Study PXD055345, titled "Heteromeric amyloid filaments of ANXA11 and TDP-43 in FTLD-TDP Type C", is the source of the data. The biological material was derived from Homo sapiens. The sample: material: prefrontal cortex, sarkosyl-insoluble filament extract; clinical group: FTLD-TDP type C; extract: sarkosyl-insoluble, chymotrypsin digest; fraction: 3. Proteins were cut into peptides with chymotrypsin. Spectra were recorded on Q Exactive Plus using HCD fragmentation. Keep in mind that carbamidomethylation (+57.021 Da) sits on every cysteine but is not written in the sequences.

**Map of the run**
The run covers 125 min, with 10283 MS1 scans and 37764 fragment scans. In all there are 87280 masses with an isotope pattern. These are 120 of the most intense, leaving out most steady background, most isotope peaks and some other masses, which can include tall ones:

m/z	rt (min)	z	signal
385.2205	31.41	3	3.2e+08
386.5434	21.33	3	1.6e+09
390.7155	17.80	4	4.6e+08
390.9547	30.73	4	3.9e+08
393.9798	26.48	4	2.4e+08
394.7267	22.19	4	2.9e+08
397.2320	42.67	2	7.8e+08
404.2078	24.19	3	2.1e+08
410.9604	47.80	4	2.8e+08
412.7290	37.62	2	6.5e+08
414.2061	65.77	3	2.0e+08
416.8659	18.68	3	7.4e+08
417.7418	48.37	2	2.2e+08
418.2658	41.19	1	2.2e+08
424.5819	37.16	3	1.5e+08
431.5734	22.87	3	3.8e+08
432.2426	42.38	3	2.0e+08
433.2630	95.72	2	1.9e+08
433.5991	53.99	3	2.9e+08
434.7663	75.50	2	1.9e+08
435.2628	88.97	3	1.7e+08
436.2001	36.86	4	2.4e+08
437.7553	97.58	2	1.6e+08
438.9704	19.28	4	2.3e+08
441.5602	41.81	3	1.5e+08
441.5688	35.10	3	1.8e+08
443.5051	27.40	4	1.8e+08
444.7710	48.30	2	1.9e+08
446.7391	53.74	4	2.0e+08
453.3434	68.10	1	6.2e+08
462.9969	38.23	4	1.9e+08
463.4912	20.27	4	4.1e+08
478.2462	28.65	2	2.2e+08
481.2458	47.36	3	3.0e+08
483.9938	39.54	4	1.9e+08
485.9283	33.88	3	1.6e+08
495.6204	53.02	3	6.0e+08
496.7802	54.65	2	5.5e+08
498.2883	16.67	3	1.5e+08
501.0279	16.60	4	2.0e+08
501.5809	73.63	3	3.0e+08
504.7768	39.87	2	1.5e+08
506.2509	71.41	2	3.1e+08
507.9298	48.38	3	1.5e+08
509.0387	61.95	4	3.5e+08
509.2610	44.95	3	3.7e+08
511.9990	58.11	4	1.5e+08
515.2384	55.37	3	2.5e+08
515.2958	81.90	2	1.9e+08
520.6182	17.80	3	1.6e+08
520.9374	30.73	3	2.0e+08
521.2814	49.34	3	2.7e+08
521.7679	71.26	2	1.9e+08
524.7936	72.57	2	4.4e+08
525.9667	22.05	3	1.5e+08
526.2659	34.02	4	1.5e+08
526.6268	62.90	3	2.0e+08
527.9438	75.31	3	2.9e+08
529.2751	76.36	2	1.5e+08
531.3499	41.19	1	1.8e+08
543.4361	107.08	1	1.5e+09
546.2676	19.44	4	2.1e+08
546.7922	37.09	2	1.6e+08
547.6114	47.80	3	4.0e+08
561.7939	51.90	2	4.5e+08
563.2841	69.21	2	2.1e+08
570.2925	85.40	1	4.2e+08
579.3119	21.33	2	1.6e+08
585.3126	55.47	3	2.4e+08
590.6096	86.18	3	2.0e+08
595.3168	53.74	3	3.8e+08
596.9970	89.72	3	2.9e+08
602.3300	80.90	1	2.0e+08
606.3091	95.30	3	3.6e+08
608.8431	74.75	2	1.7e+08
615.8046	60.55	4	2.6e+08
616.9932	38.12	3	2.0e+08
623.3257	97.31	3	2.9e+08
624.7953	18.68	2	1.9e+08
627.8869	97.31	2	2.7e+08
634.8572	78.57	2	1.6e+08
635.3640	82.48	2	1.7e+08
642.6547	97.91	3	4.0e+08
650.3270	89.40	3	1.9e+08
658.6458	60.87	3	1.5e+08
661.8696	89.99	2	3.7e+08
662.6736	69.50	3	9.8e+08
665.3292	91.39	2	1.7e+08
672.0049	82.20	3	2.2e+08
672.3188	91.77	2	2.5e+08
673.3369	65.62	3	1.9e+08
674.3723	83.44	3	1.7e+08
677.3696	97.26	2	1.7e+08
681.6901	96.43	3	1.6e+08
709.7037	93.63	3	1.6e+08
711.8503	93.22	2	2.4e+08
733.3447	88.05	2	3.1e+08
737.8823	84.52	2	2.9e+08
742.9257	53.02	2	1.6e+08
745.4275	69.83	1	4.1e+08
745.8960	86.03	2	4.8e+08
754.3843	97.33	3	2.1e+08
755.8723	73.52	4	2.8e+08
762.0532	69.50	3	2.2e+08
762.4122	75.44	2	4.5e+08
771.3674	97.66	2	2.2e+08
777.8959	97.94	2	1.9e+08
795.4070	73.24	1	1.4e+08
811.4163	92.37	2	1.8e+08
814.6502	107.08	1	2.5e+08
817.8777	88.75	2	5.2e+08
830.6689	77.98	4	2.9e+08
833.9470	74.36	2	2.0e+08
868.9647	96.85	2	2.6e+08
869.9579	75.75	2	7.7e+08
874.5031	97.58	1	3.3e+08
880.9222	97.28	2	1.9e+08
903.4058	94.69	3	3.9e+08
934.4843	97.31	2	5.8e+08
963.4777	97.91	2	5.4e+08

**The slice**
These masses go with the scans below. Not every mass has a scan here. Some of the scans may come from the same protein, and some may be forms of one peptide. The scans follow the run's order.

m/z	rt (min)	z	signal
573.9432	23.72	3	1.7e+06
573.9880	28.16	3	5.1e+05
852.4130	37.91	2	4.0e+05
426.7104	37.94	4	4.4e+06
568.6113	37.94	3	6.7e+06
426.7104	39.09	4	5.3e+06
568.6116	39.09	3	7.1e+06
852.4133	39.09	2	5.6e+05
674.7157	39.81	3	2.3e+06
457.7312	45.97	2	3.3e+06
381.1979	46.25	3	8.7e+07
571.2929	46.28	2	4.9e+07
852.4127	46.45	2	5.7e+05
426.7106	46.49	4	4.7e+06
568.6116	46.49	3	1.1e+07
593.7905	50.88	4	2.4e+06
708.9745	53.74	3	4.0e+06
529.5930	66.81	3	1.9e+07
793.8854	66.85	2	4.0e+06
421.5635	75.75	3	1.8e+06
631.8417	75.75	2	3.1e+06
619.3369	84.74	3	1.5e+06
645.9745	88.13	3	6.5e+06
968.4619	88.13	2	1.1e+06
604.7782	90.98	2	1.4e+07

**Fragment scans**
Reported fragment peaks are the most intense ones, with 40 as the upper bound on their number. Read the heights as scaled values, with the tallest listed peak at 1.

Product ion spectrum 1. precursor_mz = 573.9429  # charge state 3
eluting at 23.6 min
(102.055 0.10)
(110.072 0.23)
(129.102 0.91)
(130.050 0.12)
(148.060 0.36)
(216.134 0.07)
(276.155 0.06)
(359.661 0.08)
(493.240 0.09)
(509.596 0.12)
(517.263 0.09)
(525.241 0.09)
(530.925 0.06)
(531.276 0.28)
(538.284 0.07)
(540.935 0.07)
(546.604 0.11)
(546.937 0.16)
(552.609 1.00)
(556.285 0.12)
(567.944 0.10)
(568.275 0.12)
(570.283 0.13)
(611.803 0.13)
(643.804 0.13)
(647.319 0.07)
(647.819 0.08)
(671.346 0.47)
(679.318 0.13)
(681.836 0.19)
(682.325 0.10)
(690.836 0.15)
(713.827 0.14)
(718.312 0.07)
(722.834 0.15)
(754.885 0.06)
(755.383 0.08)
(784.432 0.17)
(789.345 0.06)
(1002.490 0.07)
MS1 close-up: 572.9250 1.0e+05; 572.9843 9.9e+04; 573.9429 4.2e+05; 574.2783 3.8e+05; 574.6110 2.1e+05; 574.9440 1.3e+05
Matched peaks:
- y1, 148.060
- y2, 276.155
- y6, 718.312
- y6++, 359.661
- y7, 789.345
- y9++, 525.241
- b6, 671.346
- b7, 784.432
- b9, 1002.490
- b10++, 570.283
- b11++, 643.804
- b12++, 679.318
- b13++, 722.834
- y1-H2O, 130.050
- y5-CH4SO, 517.263
- b9-NH3++, 493.240
- b13-H2O++, 713.827
- p-CH4SO+++, 552.609
- p-H2O+++, 567.944
- p-NH3+++, 568.275
- int(SK), 216.134
- imm. E, 102.055
- imm. H, 110.072
First choice: SNRVVDLM[Oxidation]AHM[Oxidation]ASKE [99%]

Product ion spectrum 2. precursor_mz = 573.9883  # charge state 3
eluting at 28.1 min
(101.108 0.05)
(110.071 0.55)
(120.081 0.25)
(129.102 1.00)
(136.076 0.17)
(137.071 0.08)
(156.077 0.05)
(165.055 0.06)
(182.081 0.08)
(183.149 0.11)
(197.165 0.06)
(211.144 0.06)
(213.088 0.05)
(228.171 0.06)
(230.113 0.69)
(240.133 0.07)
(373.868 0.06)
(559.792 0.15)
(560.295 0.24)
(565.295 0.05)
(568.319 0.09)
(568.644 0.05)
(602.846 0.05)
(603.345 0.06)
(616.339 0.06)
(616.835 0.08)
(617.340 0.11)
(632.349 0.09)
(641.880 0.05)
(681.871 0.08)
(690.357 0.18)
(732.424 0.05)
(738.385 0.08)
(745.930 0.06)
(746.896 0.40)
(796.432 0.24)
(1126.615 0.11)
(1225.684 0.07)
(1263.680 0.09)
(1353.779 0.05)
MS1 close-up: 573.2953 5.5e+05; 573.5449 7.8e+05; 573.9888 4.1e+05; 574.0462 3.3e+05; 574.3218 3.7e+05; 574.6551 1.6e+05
Matched peaks:
- y2, 230.113
- y13++, 690.357
- y14++, 746.896
- y15++, 796.432
- b2, 228.171
- b12++, 641.880
- b13, 1353.779
- b14++, 745.930
- y2-NH3, 213.088
- y14-NH3++, 738.385
- b2-NH3, 211.144
- a1, 101.108
- p-NH3+++, 568.319
- imm. H, 110.071
First choice: KVIVTRESGLQAAHPN [90%]

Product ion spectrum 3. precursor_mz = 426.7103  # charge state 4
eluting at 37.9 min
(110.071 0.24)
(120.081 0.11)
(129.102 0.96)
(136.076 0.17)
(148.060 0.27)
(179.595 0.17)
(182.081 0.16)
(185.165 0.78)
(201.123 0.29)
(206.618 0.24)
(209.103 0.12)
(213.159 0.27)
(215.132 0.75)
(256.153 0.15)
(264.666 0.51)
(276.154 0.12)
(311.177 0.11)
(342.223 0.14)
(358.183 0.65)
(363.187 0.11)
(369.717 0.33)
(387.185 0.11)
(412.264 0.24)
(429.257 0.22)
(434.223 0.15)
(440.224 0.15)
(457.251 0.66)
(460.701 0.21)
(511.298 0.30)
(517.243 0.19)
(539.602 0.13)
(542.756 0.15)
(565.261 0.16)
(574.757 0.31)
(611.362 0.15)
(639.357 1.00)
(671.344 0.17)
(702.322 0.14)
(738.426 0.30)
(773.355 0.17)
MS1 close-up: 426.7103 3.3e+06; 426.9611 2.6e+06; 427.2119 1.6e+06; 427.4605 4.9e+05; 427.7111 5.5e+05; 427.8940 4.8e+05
Compared with scan 1, the neutral mass is about 15.99 Da lighter. The peaks in common include that scan's b6, y1 and y2. Shifted by that mass, divided by the ion's charge: scan 1's y6 to 702.322, y7 to 773.355, y9++ to 517.243.
Matched peaks:
- y1, 148.060
- y2, 276.154
- y3, 363.187
- y4, 434.223
- y5, 565.261
- y6, 702.322
- y7, 773.355
- y7++, 387.185
- y8++, 460.701
- y9++, 517.243
- y10++, 574.757
- y14+++, 539.602
- b3, 358.183
- b3++, 179.595
- b4, 457.251
- b6, 671.344
- y4-NH3++, 209.103
- y10-CH4SO++, 542.756
- b4-NH3, 440.224
- a4, 429.257
- imm. H, 110.071
First choice: SNRVVDLM[Oxidation]AHMASKE [99%]

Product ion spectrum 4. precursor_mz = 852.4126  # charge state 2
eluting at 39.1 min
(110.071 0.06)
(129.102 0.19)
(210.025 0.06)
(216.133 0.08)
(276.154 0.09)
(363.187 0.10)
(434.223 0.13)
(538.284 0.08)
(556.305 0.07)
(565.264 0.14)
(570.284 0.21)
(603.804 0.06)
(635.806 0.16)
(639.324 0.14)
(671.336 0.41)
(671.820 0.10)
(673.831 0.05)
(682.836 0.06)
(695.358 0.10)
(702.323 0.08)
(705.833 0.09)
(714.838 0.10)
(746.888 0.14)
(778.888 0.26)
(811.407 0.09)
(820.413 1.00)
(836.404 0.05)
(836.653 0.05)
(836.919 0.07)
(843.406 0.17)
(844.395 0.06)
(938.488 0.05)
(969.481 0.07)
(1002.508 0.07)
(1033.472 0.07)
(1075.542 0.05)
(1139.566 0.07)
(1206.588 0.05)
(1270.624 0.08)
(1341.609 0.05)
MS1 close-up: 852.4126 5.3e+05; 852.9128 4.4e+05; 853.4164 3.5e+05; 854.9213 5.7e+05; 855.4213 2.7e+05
The same neutral mass as scan 3, at another charge. Shared peaks include scan 3's y2, y3, y4, y5 and y6.
Matched peaks:
- y2, 276.154
- y3, 363.187
- y4, 434.223
- y5, 565.264
- y6, 702.323
- y9, 1033.472
- y12++, 673.831
- b9, 1002.508
- b10, 1139.566
- b10++, 570.284
- b11++, 635.806
- b13++, 714.838
- b14++, 778.888
- y9-CH4SO, 969.481
- b13-H2O++, 705.833
- p-CH4SO++, 820.413
- p-H2O++, 843.406
- int(SK), 216.133
- imm. H, 110.071
First choice: SNRVVDLM[Oxidation]AHMASKE [99%]

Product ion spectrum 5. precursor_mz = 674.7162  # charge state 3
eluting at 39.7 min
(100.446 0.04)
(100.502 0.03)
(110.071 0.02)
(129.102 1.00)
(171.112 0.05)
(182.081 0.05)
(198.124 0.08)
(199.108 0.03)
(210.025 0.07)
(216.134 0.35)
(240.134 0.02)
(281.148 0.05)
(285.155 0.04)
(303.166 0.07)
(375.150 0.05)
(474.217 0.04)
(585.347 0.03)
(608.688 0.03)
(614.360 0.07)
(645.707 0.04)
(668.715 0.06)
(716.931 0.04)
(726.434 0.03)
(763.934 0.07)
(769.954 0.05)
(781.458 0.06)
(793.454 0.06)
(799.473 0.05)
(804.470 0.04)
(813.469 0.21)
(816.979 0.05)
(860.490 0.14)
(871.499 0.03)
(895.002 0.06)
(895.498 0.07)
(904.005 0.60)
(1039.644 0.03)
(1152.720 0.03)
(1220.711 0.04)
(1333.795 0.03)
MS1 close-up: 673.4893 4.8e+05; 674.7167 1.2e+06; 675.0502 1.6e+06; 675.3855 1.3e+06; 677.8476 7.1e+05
Matched peaks:
- y1, 182.081
- y2, 281.148
- y11, 1220.711
- y12, 1333.795
- y13++, 716.931
- y14++, 781.458
- y15++, 816.979
- y16++, 860.490
- y17++, 904.005
- y18+++, 645.707
- b2, 216.134
- b3, 303.166
- b17++, 871.499
- y17-H2O++, 895.002
- y17-NH3++, 895.498
- b2-H2O, 198.124
- b2-NH3, 199.108
- b3-H2O, 285.155
- p-H2O+++, 668.715
- int(SSAE), 375.150
First choice: SKSSAEVIAQARKKGTVVY [99%]

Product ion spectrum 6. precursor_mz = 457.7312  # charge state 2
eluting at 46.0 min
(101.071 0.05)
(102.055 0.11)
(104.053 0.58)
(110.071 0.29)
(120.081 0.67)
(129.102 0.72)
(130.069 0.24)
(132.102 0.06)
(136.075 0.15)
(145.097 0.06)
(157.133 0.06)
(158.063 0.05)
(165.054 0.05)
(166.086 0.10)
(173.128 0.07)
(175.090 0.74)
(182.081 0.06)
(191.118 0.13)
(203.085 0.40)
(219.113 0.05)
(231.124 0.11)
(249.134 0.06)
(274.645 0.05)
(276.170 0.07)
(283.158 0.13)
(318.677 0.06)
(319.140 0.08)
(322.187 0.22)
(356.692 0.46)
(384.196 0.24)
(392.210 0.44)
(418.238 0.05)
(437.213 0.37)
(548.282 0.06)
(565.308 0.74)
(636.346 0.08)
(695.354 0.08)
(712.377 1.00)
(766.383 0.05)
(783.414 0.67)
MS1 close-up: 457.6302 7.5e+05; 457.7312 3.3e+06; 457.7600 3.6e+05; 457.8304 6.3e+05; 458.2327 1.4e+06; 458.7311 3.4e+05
Matched peaks:
- y1, 166.086
- y2, 322.187
- y3, 437.213
- y4, 565.308
- y4++, 283.158
- y5, 712.377
- y5++, 356.692
- y6, 783.414
- y6++, 392.210
- b2, 203.085
- y4-NH3, 548.282
- y4-NH3++, 274.645
- y5-NH3, 695.354
- y6-NH3, 766.383
- a2, 175.090
- int(AF-CO), 191.118
- int(AF), 219.113
- int(FK), 276.170
- imm. M, 104.053
- imm. F, 120.081
First choice: MAFKDRF [99%]

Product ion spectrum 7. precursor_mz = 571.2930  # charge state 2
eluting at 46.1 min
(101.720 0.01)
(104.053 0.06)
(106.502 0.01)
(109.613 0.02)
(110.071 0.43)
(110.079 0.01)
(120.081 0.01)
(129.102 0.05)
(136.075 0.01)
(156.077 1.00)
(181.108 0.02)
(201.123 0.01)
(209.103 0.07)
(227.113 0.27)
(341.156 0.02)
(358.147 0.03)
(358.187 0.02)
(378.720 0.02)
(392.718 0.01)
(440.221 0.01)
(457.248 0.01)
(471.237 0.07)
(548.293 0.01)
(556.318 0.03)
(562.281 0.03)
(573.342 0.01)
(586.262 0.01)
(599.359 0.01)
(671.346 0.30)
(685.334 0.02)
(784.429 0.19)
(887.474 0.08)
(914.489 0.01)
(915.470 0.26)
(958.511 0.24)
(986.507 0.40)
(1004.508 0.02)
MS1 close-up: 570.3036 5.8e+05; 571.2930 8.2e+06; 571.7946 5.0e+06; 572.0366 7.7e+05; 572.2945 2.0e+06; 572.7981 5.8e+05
Compared with scan 3, this peptide measures about 562.24 Da lighter. Shared peaks include scan 3's b3, b4 and b6.
Matched peaks:
- y1, 156.077
- y2, 227.113
- y4, 471.237
- y5, 586.262
- y6, 685.334
- b3, 358.187
- b4, 457.248
- b5, 556.318
- b6, 671.346
- b7, 784.429
- b7++, 392.718
- b8, 915.470
- b9, 986.507
- y2-H2O, 209.103
- b3-NH3, 341.156
- b4-NH3, 440.221
- a8, 887.474
- a9, 958.511
- p-H2O++, 562.281
- imm. M, 104.053
- imm. H, 110.071
First choice: SNRVVDLMAH [99%]

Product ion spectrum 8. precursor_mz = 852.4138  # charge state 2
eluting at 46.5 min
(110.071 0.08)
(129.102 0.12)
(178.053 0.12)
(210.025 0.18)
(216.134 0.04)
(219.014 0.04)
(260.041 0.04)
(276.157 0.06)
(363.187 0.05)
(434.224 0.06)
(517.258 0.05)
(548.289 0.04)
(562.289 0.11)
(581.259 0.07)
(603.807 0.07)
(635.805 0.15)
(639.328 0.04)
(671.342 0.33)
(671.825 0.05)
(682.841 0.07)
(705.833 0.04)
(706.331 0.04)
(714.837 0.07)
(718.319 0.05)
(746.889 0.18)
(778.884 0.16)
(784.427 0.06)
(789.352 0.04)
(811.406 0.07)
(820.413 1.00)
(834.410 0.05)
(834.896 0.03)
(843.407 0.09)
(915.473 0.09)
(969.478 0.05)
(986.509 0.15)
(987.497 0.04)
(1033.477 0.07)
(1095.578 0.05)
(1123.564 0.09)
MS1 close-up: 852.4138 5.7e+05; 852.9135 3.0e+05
Same neutral mass as scan 3, in a different charge state, but 9 min later. A modification may sit on another residue here, which would move the fragments between the two sites. Shared peaks include scan 3's b6, y2, y3 and y4.
Matched peaks:
- y2, 276.157
- y3, 363.187
- y4, 434.224
- y5, 581.259
- y6, 718.319
- y7, 789.352
- y9, 1033.477
- b6, 671.342
- b7, 784.427
- b8, 915.473
- b9, 986.509
- b10, 1123.564
- b10++, 562.289
- b11++, 635.805
- b13++, 714.837
- b14++, 778.884
- y5-CH4SO, 517.258
- b9-NH3, 969.478
- b13-H2O++, 705.833
- b13-NH3++, 706.331
- a10, 1095.578
- p-CH4SO++, 820.413
- p-H2O++, 843.407
- int(SK), 216.134
- imm. H, 110.071
First choice: SNRVVDLMAHM[Oxidation]ASKE [99%]

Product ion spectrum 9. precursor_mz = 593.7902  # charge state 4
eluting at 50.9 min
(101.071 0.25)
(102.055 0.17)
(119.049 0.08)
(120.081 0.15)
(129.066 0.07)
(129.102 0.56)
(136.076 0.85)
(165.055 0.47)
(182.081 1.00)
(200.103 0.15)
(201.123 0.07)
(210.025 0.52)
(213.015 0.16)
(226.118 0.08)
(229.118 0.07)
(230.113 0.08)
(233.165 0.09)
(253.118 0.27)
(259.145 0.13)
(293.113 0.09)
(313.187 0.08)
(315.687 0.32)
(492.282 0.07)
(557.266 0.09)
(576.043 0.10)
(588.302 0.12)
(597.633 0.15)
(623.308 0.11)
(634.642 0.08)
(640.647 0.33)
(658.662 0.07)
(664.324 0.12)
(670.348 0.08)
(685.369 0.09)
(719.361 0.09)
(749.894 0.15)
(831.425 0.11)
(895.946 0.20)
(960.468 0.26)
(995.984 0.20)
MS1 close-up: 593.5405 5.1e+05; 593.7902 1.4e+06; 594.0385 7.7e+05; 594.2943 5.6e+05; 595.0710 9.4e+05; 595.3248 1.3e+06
Matched peaks:
- y1, 182.081
- y2, 253.118
- b2, 129.066
- b6, 557.266
- b7, 670.348
- b13++, 685.369
- b14++, 749.894
- b15++, 831.425
- b16++, 895.946
- b16+++, 597.633
- b17++, 960.468
- b17+++, 640.647
- b18++, 995.984
- b18+++, 664.324
- a2, 101.071
- int(AQ), 200.103
- int(DL-CO), 201.123
- int(DL), 229.118
- int(EY), 293.113
- imm. E, 102.055
- imm. Y, 136.076
First choice: AGNKADLANKRMVEYEEAQAY with an M+1 precursor [99%]

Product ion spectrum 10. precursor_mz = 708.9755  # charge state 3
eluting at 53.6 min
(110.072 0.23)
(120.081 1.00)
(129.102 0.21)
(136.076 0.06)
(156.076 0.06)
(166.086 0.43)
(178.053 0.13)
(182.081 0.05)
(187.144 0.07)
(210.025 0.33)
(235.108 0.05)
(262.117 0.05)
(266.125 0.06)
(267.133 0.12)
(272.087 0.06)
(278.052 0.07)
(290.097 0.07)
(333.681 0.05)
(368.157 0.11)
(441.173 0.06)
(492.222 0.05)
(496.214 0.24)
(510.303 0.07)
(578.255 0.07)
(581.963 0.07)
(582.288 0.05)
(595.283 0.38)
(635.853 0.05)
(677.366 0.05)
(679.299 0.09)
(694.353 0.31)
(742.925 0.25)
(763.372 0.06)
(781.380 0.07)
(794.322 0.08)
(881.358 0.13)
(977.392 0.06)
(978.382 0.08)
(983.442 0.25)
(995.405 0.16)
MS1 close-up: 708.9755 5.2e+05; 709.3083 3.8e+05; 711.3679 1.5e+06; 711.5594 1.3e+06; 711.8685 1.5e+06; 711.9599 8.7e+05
Matched peaks:
- y1, 166.086
- y2, 267.133
- y5, 578.255
- y6, 679.299
- y7, 794.322
- y8, 881.358
- y9, 995.405
- b3, 368.157
- b4, 496.214
- b5, 595.283
- b6, 694.353
- b7, 781.380
- b9, 983.442
- b9++, 492.222
- y9-H2O, 977.392
- y9-NH3, 978.382
- b7-H2O, 763.372
- int(FN), 262.117
- int(HQ), 266.125
- int(SSD-H2O), 272.087
- int(SSD), 290.097
- int(SDTH), 441.173
- imm. H, 110.072
- imm. F, 120.081
First choice: TEHQVVSSDFNSDTHSSTF [99%]

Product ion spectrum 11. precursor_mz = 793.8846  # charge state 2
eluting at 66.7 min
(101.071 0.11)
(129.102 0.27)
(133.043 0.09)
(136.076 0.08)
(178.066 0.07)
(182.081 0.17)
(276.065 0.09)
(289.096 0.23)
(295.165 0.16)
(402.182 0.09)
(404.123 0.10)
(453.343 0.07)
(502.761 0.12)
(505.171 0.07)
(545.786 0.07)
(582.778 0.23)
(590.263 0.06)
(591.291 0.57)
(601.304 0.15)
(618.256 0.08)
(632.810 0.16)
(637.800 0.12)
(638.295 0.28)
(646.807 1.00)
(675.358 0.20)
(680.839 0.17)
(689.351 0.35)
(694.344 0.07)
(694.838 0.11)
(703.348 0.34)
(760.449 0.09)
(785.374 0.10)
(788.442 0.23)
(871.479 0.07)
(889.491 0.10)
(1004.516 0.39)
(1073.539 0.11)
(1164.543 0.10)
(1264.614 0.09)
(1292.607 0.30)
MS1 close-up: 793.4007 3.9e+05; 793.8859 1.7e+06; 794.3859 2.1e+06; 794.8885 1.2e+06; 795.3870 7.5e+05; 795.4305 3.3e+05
Matched peaks:
- y1, 182.081
- y2, 295.165
- b5, 675.358
- b6, 788.442
- b7, 889.491
- b8, 1004.516
- b8++, 502.761
- b9, 1164.543
- b9++, 582.778
- b10, 1292.607
- b10++, 646.807
- b11++, 703.348
- b7-H2O, 871.479
- b10-H2O++, 637.800
- b10-NH3++, 638.295
- b11-H2O++, 694.344
- b11-NH3++, 694.838
- a6, 760.449
- a10, 1264.614
- p-NH3++, 785.374
- int(DC), 276.065
- int(CQ), 289.096
- int(CQI), 402.182
- int(DCQ), 404.123
- int(TDCQ), 505.171
- imm. Q, 101.071
- imm. C(cam), 133.043
- imm. Y, 136.076
First choice: KDRFQLTDCQIY [99%]

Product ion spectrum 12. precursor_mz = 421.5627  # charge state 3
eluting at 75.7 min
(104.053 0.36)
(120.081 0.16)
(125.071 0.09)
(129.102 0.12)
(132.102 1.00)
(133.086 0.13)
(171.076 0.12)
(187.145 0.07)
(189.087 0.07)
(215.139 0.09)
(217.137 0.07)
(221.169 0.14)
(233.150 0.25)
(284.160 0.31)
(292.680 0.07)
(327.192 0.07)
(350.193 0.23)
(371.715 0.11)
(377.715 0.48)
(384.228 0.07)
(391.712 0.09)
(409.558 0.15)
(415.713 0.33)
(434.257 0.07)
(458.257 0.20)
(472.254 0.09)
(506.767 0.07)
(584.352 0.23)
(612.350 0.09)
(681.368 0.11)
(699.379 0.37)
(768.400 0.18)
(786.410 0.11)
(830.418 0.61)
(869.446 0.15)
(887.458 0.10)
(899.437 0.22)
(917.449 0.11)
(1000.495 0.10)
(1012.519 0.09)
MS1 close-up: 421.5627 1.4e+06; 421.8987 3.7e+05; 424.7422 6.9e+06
Matched peaks:
- y1, 132.102
- y2, 233.150
- b5, 584.352
- b5++, 292.680
- b6, 699.379
- b6++, 350.193
- b7, 830.418
- b7++, 415.713
- b8++, 472.254
- y2-H2O, 215.139
- b6-H2O, 681.368
- b9-H2O, 1012.519
- b9-H2O++, 506.767
- int(ST-H2O), 171.076
- int(ST), 189.087
- imm. M, 104.053
First choice: RKALDDMISTL [99%]

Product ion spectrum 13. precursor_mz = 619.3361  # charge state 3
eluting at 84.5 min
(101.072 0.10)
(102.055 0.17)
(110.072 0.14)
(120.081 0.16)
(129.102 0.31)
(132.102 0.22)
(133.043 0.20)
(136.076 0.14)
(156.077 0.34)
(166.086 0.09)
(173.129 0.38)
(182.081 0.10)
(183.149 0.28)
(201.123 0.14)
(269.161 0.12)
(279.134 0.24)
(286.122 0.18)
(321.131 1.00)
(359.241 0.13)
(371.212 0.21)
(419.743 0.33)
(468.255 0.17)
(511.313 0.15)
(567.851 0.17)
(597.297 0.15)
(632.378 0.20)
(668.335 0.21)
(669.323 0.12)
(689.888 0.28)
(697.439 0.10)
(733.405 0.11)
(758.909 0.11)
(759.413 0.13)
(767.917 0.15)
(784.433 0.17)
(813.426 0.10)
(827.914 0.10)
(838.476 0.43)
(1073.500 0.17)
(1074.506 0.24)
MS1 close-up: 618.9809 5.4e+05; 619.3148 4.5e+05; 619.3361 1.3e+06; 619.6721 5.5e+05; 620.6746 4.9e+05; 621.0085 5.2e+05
Matched peaks:
- y1, 132.102
- b6, 697.439
- b10++, 511.313
- b11++, 567.851
- b12++, 632.378
- b13++, 689.888
- b14++, 733.405
- b15++, 813.426
- imm. E, 102.055
- imm. C(cam), 133.043
First choice: ARVEKIPGGIIEDSCVL [99%]

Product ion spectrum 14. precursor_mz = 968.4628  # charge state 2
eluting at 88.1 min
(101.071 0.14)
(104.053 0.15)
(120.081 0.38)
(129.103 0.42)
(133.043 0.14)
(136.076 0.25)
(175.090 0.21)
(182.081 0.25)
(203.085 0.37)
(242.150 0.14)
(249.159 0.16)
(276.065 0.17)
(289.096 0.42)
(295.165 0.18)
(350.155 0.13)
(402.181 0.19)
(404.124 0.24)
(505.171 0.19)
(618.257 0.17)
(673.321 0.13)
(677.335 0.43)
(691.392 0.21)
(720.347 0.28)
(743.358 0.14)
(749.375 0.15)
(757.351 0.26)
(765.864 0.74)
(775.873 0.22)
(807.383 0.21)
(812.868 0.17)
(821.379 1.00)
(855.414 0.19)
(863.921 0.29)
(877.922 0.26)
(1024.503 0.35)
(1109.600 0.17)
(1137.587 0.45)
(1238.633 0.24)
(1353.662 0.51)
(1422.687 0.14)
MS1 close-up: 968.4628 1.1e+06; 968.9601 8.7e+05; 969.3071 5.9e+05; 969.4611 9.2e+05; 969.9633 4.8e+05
Compared with scan 11, the neutral mass is about 349.16 Da heavier. The peaks in common include that scan's y1 and y2. Moved by the same mass, divided by the ion's charge: scan 11's b5 to 1024.503 (b8 here), b6 to 1137.587 (b9 here), b7 to 1238.633 (b10 here), b8 to 1353.662 (b11 here), b8++ to 677.335 (b11++ here).
Matched peaks:
- y1, 182.081
- y2, 295.165
- b2, 203.085
- b3, 350.155
- b6, 749.375
- b8, 1024.503
- b9, 1137.587
- b10, 1238.633
- b11, 1353.662
- b11++, 677.335
- b12++, 757.351
- b13++, 821.379
- b14++, 877.922
- b13-NH3++, 812.868
- a2, 175.090
- a9, 1109.600
- int(QL), 242.150
- int(DC), 276.065
- int(CQ), 289.096
- int(CQI), 402.181
- int(DCQ), 404.124
- int(TDCQ), 505.171
- imm. Q, 101.071
- imm. M, 104.053
- imm. F, 120.081
- imm. C(cam), 133.043
- imm. Y, 136.076
First choice: MAFKDRFQLTDCQIY [99%]

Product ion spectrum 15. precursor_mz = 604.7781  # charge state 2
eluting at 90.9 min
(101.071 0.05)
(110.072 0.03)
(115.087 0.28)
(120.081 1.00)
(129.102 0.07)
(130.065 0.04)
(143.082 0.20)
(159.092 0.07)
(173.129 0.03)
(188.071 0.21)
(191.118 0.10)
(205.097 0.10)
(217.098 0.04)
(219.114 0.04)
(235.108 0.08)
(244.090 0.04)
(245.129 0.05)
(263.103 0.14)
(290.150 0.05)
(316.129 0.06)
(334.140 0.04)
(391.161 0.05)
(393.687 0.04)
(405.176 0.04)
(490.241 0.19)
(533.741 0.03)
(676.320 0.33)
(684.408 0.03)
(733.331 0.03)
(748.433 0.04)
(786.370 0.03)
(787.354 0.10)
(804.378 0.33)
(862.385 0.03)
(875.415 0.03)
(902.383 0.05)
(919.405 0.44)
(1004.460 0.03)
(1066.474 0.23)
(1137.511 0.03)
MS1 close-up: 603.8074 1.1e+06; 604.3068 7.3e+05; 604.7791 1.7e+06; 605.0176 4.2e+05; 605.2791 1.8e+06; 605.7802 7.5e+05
Matched peaks:
- y1, 205.097
- y2, 334.140
- y3, 490.241
- y4, 676.320
- y5, 804.378
- y6, 919.405
- y7, 1066.474
- y7++, 533.741
- y8, 1137.511
- b2, 143.082
- b3, 290.150
- b4, 405.176
- b7, 875.415
- b8, 1004.460
- y2-H2O, 316.129
- y5-H2O, 786.370
- y5-NH3, 787.354
- y5-H2O++, 393.687
- y6-NH3, 902.383
- a2, 115.087
- int(AF-CO), 191.118
- int(AF), 219.114
- int(FD-CO), 235.108
- int(FD), 263.103
- int(FDQ), 391.161
- imm. Q, 101.071
- imm. F, 120.081
- imm. W, 159.092
First choice: AAFDQWREW [99%]

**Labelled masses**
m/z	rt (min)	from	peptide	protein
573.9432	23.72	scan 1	SNRVVDLM[Oxidation]AHM[Oxidation]ASKE	GAPDH
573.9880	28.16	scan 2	KVIVTRESGLQAAHPN	TTLL12
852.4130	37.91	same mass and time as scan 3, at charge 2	SNRVVDLM[Oxidation]AHMASKE	GAPDH
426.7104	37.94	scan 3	SNRVVDLM[Oxidation]AHMASKE	GAPDH
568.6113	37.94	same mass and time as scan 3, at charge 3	SNRVVDLM[Oxidation]AHMASKE	GAPDH
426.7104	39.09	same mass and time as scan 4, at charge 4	SNRVVDLM[Oxidation]AHMASKE	GAPDH
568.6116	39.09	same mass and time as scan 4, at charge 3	SNRVVDLM[Oxidation]AHMASKE	GAPDH
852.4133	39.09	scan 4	SNRVVDLM[Oxidation]AHMASKE	GAPDH
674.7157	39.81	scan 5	SKSSAEVIAQARKKGTVVY	DPYSL2
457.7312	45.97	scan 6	MAFKDRF	DPYSL2
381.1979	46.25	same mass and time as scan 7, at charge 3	SNRVVDLMAH	GAPDH
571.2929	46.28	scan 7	SNRVVDLMAH	GAPDH
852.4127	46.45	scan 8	SNRVVDLMAHM[Oxidation]ASKE	GAPDH
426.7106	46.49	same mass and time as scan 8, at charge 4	SNRVVDLMAHM[Oxidation]ASKE	GAPDH
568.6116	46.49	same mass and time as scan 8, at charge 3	SNRVVDLMAHM[Oxidation]ASKE	GAPDH
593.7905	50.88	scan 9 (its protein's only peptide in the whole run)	AGNKADLANKRMVEYEEAQAY with an M+1 precursor	RAB5B (rests on one peptide)
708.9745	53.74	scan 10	TEHQVVSSDFNSDTHSSTF	GAPDH
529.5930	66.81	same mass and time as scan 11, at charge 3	KDRFQLTDCQIY	DPYSL2
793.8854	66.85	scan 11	KDRFQLTDCQIY	DPYSL2
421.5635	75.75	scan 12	RKALDDMISTL	CCT3
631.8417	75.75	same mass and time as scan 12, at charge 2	RKALDDMISTL	CCT3
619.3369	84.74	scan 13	ARVEKIPGGIIEDSCVL	CCT3
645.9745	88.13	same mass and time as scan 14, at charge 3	MAFKDRFQLTDCQIY	DPYSL2
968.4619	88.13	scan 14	MAFKDRFQLTDCQIY	DPYSL2
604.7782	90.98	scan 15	AAFDQWREW	DPYSL2

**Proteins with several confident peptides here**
- Scans 1, 3, 4, 7, 8 and 10: 3 peptides of Glyceraldehyde-3-phosphate dehydrogenase (GAPDH, P04406). These scans cover residues 277-295 and 321-335 of its 335 residues.
- Scans 5, 6, 11, 14 and 15: 5 peptides of Dihydropyrimidinase-related protein 2 (DPYSL2, Q16555). These scans cover residues 118-126, 168-182 and 257-275 of its 572 residues.
- Scans 12 and 13: 2 peptides of T-complex protein 1 subunit gamma (CCT3, P49368). These scans cover residues 127-137 and 199-215 of its 545 residues.